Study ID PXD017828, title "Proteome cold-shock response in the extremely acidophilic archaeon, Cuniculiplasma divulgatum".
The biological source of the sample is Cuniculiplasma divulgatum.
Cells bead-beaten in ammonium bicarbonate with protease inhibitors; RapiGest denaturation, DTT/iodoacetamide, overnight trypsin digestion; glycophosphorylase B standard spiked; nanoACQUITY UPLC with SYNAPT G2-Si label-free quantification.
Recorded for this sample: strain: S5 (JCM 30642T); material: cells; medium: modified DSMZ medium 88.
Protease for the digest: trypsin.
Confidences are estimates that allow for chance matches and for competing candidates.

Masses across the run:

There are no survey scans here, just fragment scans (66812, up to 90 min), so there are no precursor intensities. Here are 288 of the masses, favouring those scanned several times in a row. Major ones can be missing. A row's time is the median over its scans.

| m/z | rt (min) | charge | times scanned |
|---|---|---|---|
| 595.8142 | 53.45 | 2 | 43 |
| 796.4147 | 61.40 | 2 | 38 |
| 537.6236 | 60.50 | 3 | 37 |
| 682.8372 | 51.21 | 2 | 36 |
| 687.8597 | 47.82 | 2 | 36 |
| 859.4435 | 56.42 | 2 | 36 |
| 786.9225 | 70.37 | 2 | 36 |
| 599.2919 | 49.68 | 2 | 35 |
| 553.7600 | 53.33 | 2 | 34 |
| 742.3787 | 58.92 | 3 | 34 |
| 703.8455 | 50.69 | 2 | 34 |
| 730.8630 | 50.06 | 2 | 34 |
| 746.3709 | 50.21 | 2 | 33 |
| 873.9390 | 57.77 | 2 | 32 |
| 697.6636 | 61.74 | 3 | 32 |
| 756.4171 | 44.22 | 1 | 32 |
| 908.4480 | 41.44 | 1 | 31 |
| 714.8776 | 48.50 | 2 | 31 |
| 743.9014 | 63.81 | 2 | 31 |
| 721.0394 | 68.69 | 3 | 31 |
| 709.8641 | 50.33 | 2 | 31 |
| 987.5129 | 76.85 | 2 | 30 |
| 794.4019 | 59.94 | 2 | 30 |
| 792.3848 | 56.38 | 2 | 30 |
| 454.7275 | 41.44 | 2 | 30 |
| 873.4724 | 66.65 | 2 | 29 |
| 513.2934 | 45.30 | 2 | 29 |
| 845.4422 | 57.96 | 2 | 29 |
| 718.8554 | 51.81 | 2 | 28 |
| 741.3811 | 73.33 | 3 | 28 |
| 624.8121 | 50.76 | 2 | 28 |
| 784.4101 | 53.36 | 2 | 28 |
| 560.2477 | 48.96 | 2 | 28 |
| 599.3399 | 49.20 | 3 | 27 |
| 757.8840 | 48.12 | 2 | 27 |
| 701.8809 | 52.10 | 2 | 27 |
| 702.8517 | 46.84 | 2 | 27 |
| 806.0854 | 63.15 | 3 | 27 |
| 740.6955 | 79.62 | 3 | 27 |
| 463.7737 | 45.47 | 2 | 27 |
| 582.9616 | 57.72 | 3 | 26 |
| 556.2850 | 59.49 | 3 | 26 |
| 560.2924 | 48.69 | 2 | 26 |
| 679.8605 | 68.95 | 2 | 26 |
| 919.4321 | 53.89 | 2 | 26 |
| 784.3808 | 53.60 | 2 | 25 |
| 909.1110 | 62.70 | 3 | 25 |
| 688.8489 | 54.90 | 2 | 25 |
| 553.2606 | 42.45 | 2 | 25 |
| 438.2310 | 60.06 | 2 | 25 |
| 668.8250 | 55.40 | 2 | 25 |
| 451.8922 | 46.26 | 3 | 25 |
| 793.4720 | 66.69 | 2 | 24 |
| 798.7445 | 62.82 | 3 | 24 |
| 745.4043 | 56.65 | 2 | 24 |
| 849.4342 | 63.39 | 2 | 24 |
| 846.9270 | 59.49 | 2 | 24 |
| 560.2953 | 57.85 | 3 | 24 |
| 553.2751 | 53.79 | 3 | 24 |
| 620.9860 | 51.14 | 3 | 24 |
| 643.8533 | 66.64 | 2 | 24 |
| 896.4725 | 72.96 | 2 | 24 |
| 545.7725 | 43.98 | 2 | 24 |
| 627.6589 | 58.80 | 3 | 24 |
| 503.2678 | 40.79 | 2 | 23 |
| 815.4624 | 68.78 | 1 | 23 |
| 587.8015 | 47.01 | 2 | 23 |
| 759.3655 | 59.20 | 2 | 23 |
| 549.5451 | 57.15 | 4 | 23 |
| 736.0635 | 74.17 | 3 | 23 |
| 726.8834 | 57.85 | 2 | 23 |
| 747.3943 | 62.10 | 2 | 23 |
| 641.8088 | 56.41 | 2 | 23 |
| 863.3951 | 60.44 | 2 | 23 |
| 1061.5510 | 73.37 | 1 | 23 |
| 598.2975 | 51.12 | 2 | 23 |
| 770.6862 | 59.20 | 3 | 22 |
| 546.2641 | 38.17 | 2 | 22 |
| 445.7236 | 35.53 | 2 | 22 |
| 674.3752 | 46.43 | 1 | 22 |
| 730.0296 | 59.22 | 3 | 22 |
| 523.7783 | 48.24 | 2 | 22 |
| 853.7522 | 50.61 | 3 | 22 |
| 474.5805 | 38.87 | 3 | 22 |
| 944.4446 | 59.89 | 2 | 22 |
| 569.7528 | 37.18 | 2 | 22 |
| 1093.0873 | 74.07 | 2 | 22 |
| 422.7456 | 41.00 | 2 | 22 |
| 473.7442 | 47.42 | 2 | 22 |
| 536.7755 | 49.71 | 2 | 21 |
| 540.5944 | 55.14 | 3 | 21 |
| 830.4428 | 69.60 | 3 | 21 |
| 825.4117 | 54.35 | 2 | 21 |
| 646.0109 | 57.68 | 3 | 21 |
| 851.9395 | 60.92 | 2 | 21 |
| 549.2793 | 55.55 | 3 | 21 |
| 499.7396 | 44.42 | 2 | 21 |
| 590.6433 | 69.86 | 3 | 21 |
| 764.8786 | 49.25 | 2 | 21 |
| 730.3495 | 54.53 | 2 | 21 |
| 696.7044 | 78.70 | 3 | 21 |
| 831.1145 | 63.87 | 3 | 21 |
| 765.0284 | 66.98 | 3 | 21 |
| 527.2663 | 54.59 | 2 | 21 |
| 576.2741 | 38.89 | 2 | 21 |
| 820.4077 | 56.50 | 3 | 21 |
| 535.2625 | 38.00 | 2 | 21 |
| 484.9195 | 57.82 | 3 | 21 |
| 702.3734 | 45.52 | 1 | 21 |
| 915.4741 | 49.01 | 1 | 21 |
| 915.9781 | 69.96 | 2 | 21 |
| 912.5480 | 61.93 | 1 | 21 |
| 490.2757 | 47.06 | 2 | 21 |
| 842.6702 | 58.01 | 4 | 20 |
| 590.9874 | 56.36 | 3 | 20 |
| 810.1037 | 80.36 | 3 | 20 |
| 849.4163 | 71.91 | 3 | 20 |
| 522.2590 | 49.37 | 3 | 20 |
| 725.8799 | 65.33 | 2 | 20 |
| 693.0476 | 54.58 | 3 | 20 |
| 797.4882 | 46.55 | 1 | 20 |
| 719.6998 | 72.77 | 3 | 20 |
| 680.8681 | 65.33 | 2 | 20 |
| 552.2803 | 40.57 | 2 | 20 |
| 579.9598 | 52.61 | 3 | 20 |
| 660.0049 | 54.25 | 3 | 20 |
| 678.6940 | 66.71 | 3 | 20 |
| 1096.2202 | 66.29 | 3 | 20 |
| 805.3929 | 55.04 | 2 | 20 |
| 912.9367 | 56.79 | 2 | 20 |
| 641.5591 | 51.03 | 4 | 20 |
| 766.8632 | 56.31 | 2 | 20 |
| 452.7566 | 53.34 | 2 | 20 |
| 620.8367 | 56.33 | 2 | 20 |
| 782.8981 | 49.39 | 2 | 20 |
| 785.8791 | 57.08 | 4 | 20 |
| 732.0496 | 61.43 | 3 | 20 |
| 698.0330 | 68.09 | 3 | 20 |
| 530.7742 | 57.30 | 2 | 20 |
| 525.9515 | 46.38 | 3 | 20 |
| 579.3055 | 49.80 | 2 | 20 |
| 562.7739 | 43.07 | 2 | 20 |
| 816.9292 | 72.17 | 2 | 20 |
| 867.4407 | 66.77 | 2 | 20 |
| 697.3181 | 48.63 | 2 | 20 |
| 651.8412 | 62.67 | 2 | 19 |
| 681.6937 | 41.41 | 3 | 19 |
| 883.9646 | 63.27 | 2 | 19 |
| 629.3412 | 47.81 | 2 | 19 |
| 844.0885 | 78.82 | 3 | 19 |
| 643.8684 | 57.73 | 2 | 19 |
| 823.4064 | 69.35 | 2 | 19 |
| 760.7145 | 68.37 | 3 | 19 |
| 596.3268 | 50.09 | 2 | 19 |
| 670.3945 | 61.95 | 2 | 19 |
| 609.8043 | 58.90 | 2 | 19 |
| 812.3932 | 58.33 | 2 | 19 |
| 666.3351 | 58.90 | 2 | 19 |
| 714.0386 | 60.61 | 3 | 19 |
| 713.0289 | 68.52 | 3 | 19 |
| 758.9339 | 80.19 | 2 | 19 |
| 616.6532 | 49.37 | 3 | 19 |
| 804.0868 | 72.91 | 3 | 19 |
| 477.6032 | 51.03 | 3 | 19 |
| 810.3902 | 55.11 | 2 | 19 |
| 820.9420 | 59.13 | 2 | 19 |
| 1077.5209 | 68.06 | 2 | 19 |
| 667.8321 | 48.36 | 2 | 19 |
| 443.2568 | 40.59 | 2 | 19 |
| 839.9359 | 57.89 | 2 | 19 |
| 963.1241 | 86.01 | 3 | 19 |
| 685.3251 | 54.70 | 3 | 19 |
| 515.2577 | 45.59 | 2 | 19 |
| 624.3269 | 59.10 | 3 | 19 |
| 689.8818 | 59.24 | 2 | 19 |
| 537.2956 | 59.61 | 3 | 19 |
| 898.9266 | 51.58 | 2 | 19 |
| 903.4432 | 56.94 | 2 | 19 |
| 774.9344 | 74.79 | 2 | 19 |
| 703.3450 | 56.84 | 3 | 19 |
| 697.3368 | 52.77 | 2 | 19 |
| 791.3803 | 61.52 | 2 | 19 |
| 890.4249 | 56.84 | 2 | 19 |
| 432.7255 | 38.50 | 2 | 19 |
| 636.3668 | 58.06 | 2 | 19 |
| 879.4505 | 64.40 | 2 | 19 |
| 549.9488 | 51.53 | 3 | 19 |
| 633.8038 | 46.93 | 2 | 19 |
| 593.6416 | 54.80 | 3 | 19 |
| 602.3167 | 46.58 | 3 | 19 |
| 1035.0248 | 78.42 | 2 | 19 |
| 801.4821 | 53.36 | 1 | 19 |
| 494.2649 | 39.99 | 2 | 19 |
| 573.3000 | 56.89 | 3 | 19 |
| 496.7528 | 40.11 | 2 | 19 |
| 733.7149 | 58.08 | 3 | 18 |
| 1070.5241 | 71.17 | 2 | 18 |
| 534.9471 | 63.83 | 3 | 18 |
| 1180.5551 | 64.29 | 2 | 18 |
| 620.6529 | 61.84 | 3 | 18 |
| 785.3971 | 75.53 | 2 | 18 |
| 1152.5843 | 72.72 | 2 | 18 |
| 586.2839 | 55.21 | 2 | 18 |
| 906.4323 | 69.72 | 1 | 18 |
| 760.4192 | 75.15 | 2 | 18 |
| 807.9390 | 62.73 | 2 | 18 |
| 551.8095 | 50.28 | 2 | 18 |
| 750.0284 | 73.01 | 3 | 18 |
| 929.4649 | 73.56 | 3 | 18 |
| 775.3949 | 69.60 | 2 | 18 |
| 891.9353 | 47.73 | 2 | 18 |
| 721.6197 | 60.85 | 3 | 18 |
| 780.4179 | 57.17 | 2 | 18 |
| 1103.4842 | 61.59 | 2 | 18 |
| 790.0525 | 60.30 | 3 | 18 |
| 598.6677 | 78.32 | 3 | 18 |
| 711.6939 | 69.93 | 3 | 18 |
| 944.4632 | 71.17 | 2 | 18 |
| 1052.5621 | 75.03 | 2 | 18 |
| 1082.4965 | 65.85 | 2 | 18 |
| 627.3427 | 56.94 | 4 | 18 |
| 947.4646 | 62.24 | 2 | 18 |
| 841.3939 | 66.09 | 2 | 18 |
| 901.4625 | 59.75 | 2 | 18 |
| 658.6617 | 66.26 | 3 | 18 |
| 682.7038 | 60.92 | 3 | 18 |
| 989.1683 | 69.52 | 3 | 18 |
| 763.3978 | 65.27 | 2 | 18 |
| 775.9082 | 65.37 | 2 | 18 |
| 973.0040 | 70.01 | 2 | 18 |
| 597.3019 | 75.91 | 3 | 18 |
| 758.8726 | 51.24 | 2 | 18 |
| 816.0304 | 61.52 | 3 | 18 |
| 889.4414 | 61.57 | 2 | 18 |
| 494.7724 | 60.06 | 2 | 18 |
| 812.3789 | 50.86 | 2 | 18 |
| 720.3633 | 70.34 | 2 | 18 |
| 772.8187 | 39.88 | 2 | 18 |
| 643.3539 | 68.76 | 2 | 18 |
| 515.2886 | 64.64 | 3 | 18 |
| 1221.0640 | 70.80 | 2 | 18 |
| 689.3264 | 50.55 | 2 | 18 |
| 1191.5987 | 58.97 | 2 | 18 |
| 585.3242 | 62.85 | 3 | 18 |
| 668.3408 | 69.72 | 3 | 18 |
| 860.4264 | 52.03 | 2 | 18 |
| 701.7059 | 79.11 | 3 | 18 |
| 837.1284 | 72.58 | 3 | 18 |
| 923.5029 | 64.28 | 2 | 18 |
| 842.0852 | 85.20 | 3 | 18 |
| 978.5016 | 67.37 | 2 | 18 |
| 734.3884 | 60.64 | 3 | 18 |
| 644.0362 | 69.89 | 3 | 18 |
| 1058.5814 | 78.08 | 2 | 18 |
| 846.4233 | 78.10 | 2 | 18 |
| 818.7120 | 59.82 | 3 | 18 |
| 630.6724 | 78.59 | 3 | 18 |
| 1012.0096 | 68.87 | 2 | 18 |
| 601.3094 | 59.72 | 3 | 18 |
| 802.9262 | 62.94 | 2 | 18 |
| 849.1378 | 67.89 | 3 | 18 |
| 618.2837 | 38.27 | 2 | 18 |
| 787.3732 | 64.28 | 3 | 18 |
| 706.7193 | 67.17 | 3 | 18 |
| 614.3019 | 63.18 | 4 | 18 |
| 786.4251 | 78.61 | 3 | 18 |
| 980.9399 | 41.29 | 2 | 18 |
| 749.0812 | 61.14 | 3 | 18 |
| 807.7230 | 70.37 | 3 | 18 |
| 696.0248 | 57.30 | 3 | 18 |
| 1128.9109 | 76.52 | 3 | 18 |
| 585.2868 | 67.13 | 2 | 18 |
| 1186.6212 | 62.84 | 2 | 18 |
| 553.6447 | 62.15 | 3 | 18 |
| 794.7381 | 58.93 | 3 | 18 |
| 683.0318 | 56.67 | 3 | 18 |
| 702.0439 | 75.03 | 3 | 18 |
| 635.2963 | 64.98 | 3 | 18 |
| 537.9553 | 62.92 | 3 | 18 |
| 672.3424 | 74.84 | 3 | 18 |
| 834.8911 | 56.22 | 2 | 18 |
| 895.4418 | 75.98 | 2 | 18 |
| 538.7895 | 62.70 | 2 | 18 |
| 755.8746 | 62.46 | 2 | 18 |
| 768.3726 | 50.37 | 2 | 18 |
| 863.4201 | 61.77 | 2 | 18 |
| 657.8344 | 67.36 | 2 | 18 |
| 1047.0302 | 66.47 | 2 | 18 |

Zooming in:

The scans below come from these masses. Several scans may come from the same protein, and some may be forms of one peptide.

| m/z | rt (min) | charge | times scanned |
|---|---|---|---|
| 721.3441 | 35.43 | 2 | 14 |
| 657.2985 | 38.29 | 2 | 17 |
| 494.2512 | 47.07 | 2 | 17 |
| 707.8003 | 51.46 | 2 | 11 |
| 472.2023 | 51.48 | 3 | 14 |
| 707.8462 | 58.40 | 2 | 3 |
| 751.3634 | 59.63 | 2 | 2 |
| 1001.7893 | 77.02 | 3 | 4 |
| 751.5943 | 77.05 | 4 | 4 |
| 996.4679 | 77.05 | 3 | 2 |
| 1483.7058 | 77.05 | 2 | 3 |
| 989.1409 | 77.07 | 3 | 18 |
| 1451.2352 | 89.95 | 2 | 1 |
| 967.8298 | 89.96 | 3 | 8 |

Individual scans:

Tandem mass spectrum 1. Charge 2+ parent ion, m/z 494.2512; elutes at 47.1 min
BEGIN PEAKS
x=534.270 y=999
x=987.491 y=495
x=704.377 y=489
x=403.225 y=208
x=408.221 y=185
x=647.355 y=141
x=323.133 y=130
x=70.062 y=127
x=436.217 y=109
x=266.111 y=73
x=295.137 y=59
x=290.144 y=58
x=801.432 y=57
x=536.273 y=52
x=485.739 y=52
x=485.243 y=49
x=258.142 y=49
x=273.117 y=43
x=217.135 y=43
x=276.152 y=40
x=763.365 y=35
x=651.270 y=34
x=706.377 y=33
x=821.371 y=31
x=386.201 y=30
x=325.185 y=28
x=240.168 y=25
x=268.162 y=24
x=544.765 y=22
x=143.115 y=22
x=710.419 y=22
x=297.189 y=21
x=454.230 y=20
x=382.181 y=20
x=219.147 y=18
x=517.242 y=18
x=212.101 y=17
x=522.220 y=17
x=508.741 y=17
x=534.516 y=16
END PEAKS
First choice: EGPGIMLDR 99%
Assigned peaks:
* 212.10 = internal GPG
* 266.11 = b3-H2O+
* 273.12 = y2-NH3+
* 290.14 = y2+
* 323.13 = b4-H2O+
* 325.19 = internal GPGI
* 386.20 = y3-NH3+
* 436.22 = b5-H2O+
* 454.23 = b5+
* 485.24 = p-H2O++
* 485.74 = p-NH3++
* 517.24 = y4-NH3+
* 534.27 = y4+
* 647.36 = y5+
* 704.38 = y6+
* 801.43 = y7+
* 987.49 = p+

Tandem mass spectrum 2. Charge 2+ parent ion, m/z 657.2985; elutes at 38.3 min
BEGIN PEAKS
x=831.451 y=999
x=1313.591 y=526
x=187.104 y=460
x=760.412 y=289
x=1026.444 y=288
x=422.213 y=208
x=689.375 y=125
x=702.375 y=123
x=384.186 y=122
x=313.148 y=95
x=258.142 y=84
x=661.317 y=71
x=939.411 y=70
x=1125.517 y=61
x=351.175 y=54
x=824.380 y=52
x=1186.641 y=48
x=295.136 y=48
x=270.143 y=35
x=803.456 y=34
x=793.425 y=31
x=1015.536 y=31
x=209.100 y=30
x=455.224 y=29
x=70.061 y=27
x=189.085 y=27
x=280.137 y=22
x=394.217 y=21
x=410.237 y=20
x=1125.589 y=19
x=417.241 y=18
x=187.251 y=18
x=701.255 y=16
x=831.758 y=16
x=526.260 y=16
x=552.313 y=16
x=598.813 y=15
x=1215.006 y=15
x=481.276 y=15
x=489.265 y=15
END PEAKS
First choice: TSVSDYGDAAEAK 90%
Assigned peaks:
* 189.09 = b2+
* 270.14 = b3-H2O+
* 489.27 = y5+
* 661.32 = y7+
* 824.38 = y8+
* 939.41 = y9+
* 1026.44 = y10+
* 1125.52 = y11+
* 1313.59 = p+

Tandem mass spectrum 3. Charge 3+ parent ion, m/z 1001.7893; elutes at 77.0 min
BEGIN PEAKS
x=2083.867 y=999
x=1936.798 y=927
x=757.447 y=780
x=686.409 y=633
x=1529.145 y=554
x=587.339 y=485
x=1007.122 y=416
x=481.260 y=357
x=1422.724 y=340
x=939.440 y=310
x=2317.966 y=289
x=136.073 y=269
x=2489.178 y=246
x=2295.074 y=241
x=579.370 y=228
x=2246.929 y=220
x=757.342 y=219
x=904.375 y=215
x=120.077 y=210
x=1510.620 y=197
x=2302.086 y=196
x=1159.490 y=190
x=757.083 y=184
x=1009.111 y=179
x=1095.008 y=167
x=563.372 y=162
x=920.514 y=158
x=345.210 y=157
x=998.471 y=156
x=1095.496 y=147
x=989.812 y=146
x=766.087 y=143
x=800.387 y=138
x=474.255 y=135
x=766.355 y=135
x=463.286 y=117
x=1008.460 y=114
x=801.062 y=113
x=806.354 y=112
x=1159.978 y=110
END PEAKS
First choice: ANNSLWITTSPGDDAPEEFYAVIETPK, carrying a calcium ion in place of two protons (+37.947 Da) at an undetermined site 40% / other 60%
Assigned peaks:
* 474.26 = y4+
* 587.34 = y5+
* 686.41 = y6+
* 757.45 = y7+
* 920.51 = y8+
* 1422.72 = y12+
* 1510.62 = b14+
* 1936.80 = b18+
* 2083.87 = b19+
* 2246.93 = b20+
* 2317.97 = b21+

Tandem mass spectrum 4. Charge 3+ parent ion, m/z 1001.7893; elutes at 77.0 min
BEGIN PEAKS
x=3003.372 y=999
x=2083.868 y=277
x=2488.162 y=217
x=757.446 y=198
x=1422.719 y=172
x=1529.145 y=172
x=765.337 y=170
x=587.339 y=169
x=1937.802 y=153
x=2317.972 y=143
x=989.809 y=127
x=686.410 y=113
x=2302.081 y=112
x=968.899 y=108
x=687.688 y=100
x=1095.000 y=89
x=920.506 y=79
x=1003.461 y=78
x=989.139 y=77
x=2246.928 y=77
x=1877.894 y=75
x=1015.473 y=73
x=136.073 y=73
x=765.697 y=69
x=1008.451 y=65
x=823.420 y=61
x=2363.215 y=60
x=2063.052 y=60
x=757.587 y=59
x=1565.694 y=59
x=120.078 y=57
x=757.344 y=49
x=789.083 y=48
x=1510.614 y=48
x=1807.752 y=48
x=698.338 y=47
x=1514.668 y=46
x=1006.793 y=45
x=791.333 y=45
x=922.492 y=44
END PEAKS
First choice: ANNSLWITTSPGDDAPEEFYAVIETPK + a calcium ion in place of two protons (+37.947 Da) (site open) 40% / other 60%
Assigned peaks:
* 587.34 = y5+
* 686.41 = y6+
* 757.45 = y7+
* 920.51 = y8+
* 1422.72 = y12+
* 1510.61 = b14+
* 1807.75 = b17+
* 2083.87 = b19+
* 2246.93 = b20+
* 2317.97 = b21+
* 3003.37 = p+

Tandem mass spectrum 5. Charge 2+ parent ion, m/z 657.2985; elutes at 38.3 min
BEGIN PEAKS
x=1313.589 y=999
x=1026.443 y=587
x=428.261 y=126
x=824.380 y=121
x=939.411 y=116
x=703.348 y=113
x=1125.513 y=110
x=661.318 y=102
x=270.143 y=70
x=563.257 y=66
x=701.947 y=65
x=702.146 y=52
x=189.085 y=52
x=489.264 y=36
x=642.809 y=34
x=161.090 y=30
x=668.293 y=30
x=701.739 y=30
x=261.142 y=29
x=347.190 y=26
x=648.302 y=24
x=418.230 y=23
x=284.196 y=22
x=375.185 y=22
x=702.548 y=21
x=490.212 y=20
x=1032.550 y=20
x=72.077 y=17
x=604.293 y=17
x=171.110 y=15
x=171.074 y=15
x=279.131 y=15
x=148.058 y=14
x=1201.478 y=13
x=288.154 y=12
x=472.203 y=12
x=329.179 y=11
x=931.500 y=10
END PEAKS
Same precursor as scan 2 and at about the same time. Recurring here: that scan's b2+, y5+, y7+, y8+, y9+, y10+ and y11+.
First choice: TSVSDYGDAAEAK 99%
Assigned peaks:
* 161.09 = a2+
* 171.07 = b2-H2O+
* 189.09 = b2+
* 270.14 = b3-H2O+
* 288.15 = b3+
* 329.18 = y3-H2O+
* 347.19 = y3+
* 375.19 = b4+
* 418.23 = y4+
* 472.20 = b5-H2O+
* 489.26 = y5+
* 490.21 = b5+
* 563.26 = y11++
* 604.29 = y6+
* 648.30 = p-H2O++
* 661.32 = y7+
* 824.38 = y8+
* 939.41 = y9+
* 1026.44 = y10+
* 1125.51 = y11+
* 1313.59 = p+

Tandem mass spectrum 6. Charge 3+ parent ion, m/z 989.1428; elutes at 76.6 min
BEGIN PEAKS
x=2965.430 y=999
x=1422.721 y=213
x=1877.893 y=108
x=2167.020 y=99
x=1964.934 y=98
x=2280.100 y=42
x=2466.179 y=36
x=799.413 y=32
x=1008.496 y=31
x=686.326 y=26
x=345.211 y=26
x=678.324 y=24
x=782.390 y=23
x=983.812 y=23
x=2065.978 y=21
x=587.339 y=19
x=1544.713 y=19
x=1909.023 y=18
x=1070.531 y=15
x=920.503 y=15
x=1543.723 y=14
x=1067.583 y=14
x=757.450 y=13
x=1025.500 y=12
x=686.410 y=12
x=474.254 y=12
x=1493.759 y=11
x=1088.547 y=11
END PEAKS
First choice: ANNSLWITTSPGDDAPEEFYAVIETPK 99%
Assigned peaks:
* 345.21 = y3+
* 474.25 = y4+
* 587.34 = y5+
* 686.33 = b6+
* 686.41 = y6+
* 757.45 = y7+
* 782.39 = b7-NH3+
* 799.41 = b7+
* 920.50 = y8+
* 1067.58 = y9+
* 1070.53 = b10-H2O+
* 1088.55 = b10+
* 1422.72 = y12+
* 1493.76 = y13+
* 1543.72 = b15+
* 1877.89 = y17+
* 1964.93 = y18+
* 2065.98 = y19+
* 2167.02 = y20+
* 2280.10 = y21+
* 2466.18 = y22+
* 2965.43 = p+

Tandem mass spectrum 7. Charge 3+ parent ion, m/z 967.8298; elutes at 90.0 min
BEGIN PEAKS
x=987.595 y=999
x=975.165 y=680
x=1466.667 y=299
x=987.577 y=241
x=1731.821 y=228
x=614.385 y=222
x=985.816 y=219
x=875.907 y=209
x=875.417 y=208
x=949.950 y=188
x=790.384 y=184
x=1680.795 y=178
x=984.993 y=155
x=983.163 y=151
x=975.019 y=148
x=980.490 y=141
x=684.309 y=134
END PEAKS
First choice: TYYDDGDPIDVIVLTSFPLYPGTIVK 60% / other 40%
Assigned peaks:
* 614.39 = y6+
* 987.60 = y9+
* 1466.67 = b13+
* 1680.80 = b15+

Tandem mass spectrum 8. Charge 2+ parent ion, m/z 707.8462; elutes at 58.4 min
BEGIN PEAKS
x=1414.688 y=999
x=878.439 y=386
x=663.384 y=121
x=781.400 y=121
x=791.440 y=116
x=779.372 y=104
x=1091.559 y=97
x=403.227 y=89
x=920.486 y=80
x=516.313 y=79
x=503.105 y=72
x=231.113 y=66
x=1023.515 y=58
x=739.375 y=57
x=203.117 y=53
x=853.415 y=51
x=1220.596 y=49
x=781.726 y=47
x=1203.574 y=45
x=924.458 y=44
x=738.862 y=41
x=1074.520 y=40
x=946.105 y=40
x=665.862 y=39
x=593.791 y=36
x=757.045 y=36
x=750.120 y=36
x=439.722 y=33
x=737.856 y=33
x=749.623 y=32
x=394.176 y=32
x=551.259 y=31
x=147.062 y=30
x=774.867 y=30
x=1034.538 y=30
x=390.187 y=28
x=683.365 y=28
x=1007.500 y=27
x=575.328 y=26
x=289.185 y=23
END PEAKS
First choice: VMYPADYGFVPR 75% / other 25%
Assigned peaks:
* 203.12 = a2+
* 231.11 = b2+
* 394.18 = b3+
* 575.33 = y5+
* 853.42 = y7+
* 924.46 = y8+

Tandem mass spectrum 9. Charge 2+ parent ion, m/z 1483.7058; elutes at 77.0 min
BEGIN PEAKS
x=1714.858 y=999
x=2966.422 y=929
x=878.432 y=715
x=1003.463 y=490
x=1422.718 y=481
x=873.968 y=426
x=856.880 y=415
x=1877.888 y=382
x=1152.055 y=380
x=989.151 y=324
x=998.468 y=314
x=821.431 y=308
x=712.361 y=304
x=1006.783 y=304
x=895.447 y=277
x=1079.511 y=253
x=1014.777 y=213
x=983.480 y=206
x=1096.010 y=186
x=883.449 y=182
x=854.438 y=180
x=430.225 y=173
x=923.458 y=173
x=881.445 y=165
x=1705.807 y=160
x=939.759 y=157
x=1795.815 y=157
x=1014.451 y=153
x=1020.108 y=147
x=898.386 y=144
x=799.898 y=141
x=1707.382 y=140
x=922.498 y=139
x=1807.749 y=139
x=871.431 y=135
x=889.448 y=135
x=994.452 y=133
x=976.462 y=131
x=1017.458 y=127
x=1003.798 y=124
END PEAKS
First choice: ANNSLWITTSPGDDAPEEFYAVIETPK with an M+1 precursor 55% / other 45%
Assigned peaks:
* 983.48 = b9-H2O+
* 1422.72 = y12+
* 1705.81 = y15-H2O+
* 1877.89 = y17+

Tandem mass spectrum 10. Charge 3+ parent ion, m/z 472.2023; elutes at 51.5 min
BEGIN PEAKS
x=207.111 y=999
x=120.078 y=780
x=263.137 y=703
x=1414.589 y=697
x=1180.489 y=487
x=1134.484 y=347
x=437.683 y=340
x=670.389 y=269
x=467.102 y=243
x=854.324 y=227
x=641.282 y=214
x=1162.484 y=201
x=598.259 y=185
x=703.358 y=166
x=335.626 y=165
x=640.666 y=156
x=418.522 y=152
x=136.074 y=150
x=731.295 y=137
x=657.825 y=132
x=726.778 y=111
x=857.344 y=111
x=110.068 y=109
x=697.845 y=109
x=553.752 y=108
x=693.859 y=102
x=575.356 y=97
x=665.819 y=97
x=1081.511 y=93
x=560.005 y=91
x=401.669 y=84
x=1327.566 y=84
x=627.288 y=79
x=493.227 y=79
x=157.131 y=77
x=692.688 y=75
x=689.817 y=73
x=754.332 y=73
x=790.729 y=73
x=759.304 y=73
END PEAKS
First choice: SFEDKFHNEFD 99%
Assigned peaks:
* 120.08 = F immonium
* 207.11 = a2+
* 437.68 = b7-NH3++
* 641.28 = b10++
* 754.33 = b6+
* 1134.48 = b9+
* 1162.48 = y9-H2O+
* 1180.49 = y9+
* 1327.57 = y10+
* 1414.59 = p+

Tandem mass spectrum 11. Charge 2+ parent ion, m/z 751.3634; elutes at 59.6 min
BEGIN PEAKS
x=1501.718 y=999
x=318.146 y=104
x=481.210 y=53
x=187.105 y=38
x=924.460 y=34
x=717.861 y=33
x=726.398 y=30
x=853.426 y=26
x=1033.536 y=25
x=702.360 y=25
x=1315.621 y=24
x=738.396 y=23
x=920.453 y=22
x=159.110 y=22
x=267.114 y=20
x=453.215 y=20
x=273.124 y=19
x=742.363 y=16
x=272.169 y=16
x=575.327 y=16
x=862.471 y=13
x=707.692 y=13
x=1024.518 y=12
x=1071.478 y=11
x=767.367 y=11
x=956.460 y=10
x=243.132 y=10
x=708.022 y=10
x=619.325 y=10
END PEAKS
First choice: SVMYPADYGFVPR 99%
Assigned peaks:
* 159.11 = a2+
* 187.11 = b2+
* 272.17 = y2+
* 318.15 = b3+
* 453.22 = a4+
* 481.21 = b4+
* 575.33 = y5+
* 738.40 = y6+
* 742.36 = p-H2O++
* 853.43 = y7+
* 924.46 = y8+
* 1315.62 = y11+
* 1501.72 = p+

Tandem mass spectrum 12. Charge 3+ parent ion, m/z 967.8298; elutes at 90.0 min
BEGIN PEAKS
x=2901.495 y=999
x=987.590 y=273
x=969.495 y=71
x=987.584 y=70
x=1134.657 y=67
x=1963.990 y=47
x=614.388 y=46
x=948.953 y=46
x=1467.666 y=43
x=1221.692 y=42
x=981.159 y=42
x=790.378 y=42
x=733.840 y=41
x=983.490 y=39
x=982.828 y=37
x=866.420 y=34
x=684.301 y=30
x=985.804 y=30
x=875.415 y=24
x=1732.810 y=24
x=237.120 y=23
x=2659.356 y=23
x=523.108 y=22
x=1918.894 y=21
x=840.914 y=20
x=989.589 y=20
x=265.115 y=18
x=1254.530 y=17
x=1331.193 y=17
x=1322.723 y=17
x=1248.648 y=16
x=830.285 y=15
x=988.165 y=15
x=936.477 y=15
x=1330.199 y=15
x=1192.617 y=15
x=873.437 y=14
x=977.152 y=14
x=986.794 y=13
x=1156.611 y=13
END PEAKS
First choice: TYYDDGDPIDVIVLTSFPLYPGTIVK 90%
Assigned peaks:
* 237.12 = a2+
* 265.12 = b2+
* 614.39 = y6+
* 830.29 = b7+
* 987.59 = y9+
* 1134.66 = y10+
* 1221.69 = y11+
* 1254.53 = b11+
* 1322.72 = y12+
* 2901.50 = p+

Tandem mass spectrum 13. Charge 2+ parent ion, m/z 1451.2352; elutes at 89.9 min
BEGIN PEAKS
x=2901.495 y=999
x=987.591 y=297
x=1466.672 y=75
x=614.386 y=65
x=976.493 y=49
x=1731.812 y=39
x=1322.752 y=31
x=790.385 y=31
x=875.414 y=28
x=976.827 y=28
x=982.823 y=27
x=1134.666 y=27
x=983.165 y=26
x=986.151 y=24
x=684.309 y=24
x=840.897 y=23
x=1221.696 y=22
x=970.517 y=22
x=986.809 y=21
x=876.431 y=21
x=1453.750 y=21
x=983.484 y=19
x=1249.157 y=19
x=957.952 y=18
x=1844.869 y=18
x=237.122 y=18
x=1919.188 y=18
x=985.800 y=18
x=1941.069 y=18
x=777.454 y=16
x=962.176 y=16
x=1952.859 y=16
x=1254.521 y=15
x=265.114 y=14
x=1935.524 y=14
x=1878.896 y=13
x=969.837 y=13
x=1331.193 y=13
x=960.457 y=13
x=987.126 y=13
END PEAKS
The same neutral mass as scan 12, in a different charge state and at about the same time. Shared peaks include scan 12's b11+, y6+, y9+, y10+, y11+ and y12+.
First choice: TYYDDGDPIDVIVLTSFPLYPGTIVK 90%
Assigned peaks:
* 237.12 = a2+
* 614.39 = y6+
* 777.45 = y7+
* 987.59 = y9+
* 1134.67 = y10+
* 1221.70 = y11+
* 1254.52 = b11+
* 1322.75 = y12+
* 1466.67 = b13+
* 2901.50 = p+

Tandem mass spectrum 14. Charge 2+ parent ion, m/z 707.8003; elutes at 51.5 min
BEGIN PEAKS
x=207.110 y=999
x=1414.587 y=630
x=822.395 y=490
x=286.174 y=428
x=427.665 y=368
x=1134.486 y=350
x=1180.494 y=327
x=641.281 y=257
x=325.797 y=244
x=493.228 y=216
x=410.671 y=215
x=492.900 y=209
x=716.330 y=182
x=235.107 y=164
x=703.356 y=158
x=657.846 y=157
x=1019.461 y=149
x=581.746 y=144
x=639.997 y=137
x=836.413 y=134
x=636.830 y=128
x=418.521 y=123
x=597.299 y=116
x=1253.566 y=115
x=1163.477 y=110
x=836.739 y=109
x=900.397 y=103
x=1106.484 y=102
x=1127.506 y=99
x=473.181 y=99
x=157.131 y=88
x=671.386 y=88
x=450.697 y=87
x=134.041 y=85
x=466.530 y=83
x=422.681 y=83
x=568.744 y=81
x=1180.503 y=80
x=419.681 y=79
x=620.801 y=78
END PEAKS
The same neutral mass as scan 10, in a different charge state and at about the same time. The peaks in common include scan 10's b9+, b10++ and y9+.
First choice: SFEDKFHNEFD 90%
Assigned peaks:
* 207.11 = a2+
* 235.11 = b2+
* 581.75 = y9-H2O++
* 641.28 = b10++
* 1106.48 = a9+
* 1134.49 = b9+
* 1163.48 = y9-NH3+
* 1180.49 = y9+
* 1414.59 = p+

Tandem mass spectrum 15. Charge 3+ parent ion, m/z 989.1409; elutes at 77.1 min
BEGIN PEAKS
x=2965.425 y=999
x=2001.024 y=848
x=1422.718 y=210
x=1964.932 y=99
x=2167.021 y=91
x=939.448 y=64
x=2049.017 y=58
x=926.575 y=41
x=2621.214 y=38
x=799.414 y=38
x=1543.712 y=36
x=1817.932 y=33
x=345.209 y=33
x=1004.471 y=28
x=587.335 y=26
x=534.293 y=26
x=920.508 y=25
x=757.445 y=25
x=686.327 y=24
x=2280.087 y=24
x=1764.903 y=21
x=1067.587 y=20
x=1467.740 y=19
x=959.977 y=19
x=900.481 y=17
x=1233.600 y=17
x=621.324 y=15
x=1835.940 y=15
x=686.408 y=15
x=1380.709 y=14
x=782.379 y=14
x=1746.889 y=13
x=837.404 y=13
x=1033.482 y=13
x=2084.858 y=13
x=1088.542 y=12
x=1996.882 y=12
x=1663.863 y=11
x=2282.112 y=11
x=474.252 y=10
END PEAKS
Same precursor as scan 6 and at about the same time. Recurring here: that scan's y6+, y7+, y8+, y9+, y12+, y18+, y20+ and y21+.
First choice: ANNSLWITTSPGDDAPEEFYAVIETPK 99%
Assigned peaks:
* 345.21 = y3+
* 474.25 = y4+
* 534.29 = y9++
* 587.34 = y5+
* 686.33 = b6+
* 686.41 = y6+
* 757.45 = y7+
* 782.38 = b7-NH3+
* 799.41 = b7+
* 920.51 = y8+
* 939.45 = y17++
* 1033.48 = y19++
* 1067.59 = y9+
* 1088.54 = b10+
* 1233.60 = y22++
* 1422.72 = y12+
* 1543.71 = b15+
* 1964.93 = y18+
* 2167.02 = y20+
* 2280.09 = y21+
* 2621.21 = b24+
* 2965.43 = p+

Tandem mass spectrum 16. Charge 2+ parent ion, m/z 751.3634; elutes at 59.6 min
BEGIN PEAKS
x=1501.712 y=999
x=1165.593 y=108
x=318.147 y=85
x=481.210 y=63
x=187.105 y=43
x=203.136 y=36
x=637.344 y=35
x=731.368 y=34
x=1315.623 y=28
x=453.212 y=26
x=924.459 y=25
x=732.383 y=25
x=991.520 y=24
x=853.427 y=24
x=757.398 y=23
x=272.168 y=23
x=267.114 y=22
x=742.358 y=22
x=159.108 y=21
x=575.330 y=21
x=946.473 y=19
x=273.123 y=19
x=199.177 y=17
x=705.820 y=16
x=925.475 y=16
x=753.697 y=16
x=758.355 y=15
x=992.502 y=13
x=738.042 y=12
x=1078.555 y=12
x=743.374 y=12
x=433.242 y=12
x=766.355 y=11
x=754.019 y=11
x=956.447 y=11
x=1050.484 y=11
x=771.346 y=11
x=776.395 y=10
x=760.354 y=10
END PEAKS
The same precursor as scan 11 and at about the same time. Shared peaks include scan 11's b2+, b3+, b4+, y2+, y5+, y7+, y8+ and y11+.
First choice: SVMYPADYGFVPR 99%
Assigned peaks:
* 187.11 = b2+
* 272.17 = y2+
* 318.15 = b3+
* 481.21 = b4+
* 575.33 = y5+
* 742.36 = p-H2O++
* 853.43 = y7+
* 924.46 = y8+
* 1315.62 = y11+
* 1501.71 = p+

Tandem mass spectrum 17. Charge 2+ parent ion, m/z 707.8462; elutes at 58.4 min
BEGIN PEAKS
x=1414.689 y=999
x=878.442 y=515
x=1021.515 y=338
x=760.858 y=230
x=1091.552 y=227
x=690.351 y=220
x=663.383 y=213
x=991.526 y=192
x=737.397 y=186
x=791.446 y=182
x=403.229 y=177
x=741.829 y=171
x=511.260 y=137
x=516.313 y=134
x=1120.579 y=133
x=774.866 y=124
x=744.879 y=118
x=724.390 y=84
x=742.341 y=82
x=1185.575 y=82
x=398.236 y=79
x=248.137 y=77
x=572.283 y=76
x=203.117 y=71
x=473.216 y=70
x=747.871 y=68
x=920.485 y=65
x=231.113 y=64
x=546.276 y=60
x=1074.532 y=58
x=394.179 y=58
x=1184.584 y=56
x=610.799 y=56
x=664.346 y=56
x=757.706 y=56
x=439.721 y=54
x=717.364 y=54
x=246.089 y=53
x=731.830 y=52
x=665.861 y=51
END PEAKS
First choice: VMYPADYGFVPR 30% / other 70%
Assigned peaks:
* 203.12 = a2+
* 231.11 = b2+
* 394.18 = b3+
* 473.22 = b4-H2O+
* 511.26 = y9++
* 1021.52 = y9+
* 1184.58 = y10+
* 1414.69 = p+

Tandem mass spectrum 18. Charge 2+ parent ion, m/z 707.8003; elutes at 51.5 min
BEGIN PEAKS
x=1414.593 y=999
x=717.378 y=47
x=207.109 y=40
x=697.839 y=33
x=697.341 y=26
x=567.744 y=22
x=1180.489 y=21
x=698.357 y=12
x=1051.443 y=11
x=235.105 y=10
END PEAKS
First choice: SFEDKFHNEFD 90%
Assigned peaks:
* 207.11 = a2+
* 235.11 = b2+
* 567.74 = b9++
* 1051.44 = y8+
* 1180.49 = y9+
* 1414.59 = p+

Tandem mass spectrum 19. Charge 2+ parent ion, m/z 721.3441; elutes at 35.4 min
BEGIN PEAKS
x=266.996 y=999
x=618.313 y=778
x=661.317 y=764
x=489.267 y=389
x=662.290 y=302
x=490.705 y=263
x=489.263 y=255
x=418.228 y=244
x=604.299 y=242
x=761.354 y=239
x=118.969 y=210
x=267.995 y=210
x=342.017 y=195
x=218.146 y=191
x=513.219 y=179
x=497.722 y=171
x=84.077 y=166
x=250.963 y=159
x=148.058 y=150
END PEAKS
Relative to scan 5, the neutral mass is about 128.09 Da heavier. The peaks in common include scan 5's y4+, y5+, y6+ and y7+. Moved by the same mass: that scan's b5+ to 618.31 (b6+ here).
First choice: KTSVSDYGDAAEAK 90%
Assigned peaks:
* 218.15 = y2+
* 418.23 = y4+
* 489.27 = y5+
* 604.30 = y6+
* 618.31 = b6+
* 661.32 = y7+

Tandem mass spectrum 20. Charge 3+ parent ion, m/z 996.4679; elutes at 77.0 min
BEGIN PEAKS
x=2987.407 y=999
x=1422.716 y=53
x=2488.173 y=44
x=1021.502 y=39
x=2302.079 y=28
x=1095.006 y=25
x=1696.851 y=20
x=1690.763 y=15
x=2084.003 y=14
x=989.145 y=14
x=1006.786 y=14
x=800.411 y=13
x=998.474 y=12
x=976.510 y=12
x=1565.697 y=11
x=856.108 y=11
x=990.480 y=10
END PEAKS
First choice: ANNSLWITTSPGDDAPEEFYAVIETPK + a sodium ion in place of a proton (+21.982 Da) (site open) 40% / other 60%
Assigned peaks:
* 990.48 = p-H2O+++
* 1095.01 = y20++
* 1422.72 = y12+
* 1565.70 = b15+
* 2302.08 = y21+
* 2488.17 = y22+
* 2987.41 = p+

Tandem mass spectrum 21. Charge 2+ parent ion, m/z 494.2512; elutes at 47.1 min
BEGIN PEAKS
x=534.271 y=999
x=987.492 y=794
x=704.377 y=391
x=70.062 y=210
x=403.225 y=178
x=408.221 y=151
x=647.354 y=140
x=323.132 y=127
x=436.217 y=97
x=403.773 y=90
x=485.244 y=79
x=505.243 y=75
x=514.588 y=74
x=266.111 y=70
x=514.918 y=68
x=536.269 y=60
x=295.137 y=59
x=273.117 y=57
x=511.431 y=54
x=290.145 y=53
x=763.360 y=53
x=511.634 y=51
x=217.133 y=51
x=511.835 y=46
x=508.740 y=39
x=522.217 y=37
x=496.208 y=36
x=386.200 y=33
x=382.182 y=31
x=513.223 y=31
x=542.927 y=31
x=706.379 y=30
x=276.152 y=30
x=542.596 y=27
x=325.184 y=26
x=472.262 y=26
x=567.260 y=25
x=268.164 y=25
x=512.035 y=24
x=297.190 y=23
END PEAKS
The same precursor as scan 1 and at about the same time. The peaks in common include that scan's y2+, y4+, y5+ and y6+.
First choice: EGPGIMLDR 99%
Assigned peaks:
* 266.11 = b3-H2O+
* 268.16 = internal PGI
* 273.12 = y2-NH3+
* 290.15 = y2+
* 323.13 = b4-H2O+
* 386.20 = y3-NH3+
* 403.23 = y3+
* 436.22 = b5-H2O+
* 485.24 = p-H2O++
* 534.27 = y4+
* 567.26 = b6-H2O+
* 647.35 = y5+
* 704.38 = y6+
* 987.49 = p+

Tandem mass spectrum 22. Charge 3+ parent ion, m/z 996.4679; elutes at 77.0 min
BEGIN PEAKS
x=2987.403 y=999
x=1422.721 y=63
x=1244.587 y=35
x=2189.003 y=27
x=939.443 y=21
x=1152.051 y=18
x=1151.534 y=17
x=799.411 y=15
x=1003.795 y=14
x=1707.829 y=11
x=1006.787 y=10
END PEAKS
First choice: ANNSLWITTSPGDDAPEEFYAVIETPK and a sodium ion in place of a proton (+21.982 Da), position not fixed by the fragments 40% / other 60%
Assigned peaks:
* 799.41 = b7+
* 1151.53 = y21++
* 1244.59 = y22++
* 1422.72 = y12+
* 2189.00 = y20+
* 2987.40 = p+

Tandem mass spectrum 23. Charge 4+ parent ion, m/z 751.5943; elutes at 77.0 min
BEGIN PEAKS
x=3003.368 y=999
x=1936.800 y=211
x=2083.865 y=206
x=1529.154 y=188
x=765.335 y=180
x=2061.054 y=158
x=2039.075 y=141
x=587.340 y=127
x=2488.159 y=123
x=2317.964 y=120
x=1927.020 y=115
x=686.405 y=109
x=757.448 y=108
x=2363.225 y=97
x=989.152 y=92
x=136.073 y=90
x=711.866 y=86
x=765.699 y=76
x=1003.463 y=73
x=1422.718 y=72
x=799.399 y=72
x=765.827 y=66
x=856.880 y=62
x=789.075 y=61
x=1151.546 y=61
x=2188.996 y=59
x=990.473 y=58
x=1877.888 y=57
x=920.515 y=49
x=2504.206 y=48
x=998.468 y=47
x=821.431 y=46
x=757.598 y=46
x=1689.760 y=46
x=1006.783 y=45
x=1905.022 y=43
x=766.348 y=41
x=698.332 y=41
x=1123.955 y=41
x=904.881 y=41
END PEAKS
First choice: ANNSLWITTSPGDDAPEEFYAVIETPK with a calcium ion in place of two protons (+37.947 Da) (unlocalised) 40% / other 60%
Assigned peaks:
* 136.07 = Y immonium
* 587.34 = y5+
* 686.41 = y6+
* 711.87 = y12++
* 757.45 = y7+
* 799.40 = b7+
* 920.52 = y8+
* 1422.72 = y12+
* 1936.80 = b18+
* 2083.87 = b19+
* 2317.96 = b21+
* 3003.37 = p+

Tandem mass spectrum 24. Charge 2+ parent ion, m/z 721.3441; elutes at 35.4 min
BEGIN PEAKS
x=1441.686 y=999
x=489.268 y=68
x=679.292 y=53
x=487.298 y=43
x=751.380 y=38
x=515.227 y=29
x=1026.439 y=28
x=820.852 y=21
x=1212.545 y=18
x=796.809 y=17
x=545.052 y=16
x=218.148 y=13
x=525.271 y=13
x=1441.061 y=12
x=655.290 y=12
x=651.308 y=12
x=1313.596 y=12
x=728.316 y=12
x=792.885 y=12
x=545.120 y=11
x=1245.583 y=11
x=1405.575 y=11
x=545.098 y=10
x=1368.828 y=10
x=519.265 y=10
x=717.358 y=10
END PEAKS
First choice: KTSVSDYGDAAEAK 90%
Assigned peaks:
* 218.15 = y2+
* 489.27 = y5+
* 1026.44 = y10+
* 1212.55 = y12+
* 1313.60 = y13+
* 1441.69 = p+

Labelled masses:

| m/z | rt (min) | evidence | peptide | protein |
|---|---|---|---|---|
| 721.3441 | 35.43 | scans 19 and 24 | KTSVSDYGDAAEAK | ppa |
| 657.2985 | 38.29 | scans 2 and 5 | TSVSDYGDAAEAK | ppa |
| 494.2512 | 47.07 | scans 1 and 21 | EGPGIMLDR | ppa |
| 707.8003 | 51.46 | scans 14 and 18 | SFEDKFHNEFD | ppa |
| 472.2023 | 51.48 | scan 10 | SFEDKFHNEFD | ppa |
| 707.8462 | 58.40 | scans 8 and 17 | VMYPADYGFVPR (uncertain) | ppa, if the peptide is right |
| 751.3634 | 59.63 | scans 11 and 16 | SVMYPADYGFVPR | ppa |
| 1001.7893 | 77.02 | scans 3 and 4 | ANNSLWITTSPGDDAPEEFYAVIETPK and a calcium ion in place of two protons (+37.947 Da), position not fixed by the fragments (only a guess) | ppa, if the peptide is right |
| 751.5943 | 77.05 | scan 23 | ANNSLWITTSPGDDAPEEFYAVIETPK + a calcium ion in place of two protons (+37.947 Da) (site open) (only a guess) | ppa, if the peptide is right |
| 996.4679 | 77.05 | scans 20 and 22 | ANNSLWITTSPGDDAPEEFYAVIETPK with a sodium ion in place of a proton (+21.982 Da); the site is not settled (only a guess) | ppa, if the peptide is right |
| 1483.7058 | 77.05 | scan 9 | ANNSLWITTSPGDDAPEEFYAVIETPK with an M+1 precursor (uncertain) | ppa, if the peptide is right |
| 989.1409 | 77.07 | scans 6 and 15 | ANNSLWITTSPGDDAPEEFYAVIETPK | ppa |
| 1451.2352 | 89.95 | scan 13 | TYYDDGDPIDVIVLTSFPLYPGTIVK | ppa |
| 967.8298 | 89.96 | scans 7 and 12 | TYYDDGDPIDVIVLTSFPLYPGTIVK | ppa |

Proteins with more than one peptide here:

- Scans 1, 2, 5, 6, 10, 11, 12, 13, 14, 15, 16, 18, 19, 21 and 24: 7 peptides of Inorganic pyrophosphatase (ppa, A0A1N5T5Z9). These scans cover residues 2-28, 39-47, 52-90, 150-163 and 172-182 of its 182 residues. Scans 3, 4, 7, 8, 9, 17, 20, 22 and 23 may belong here too.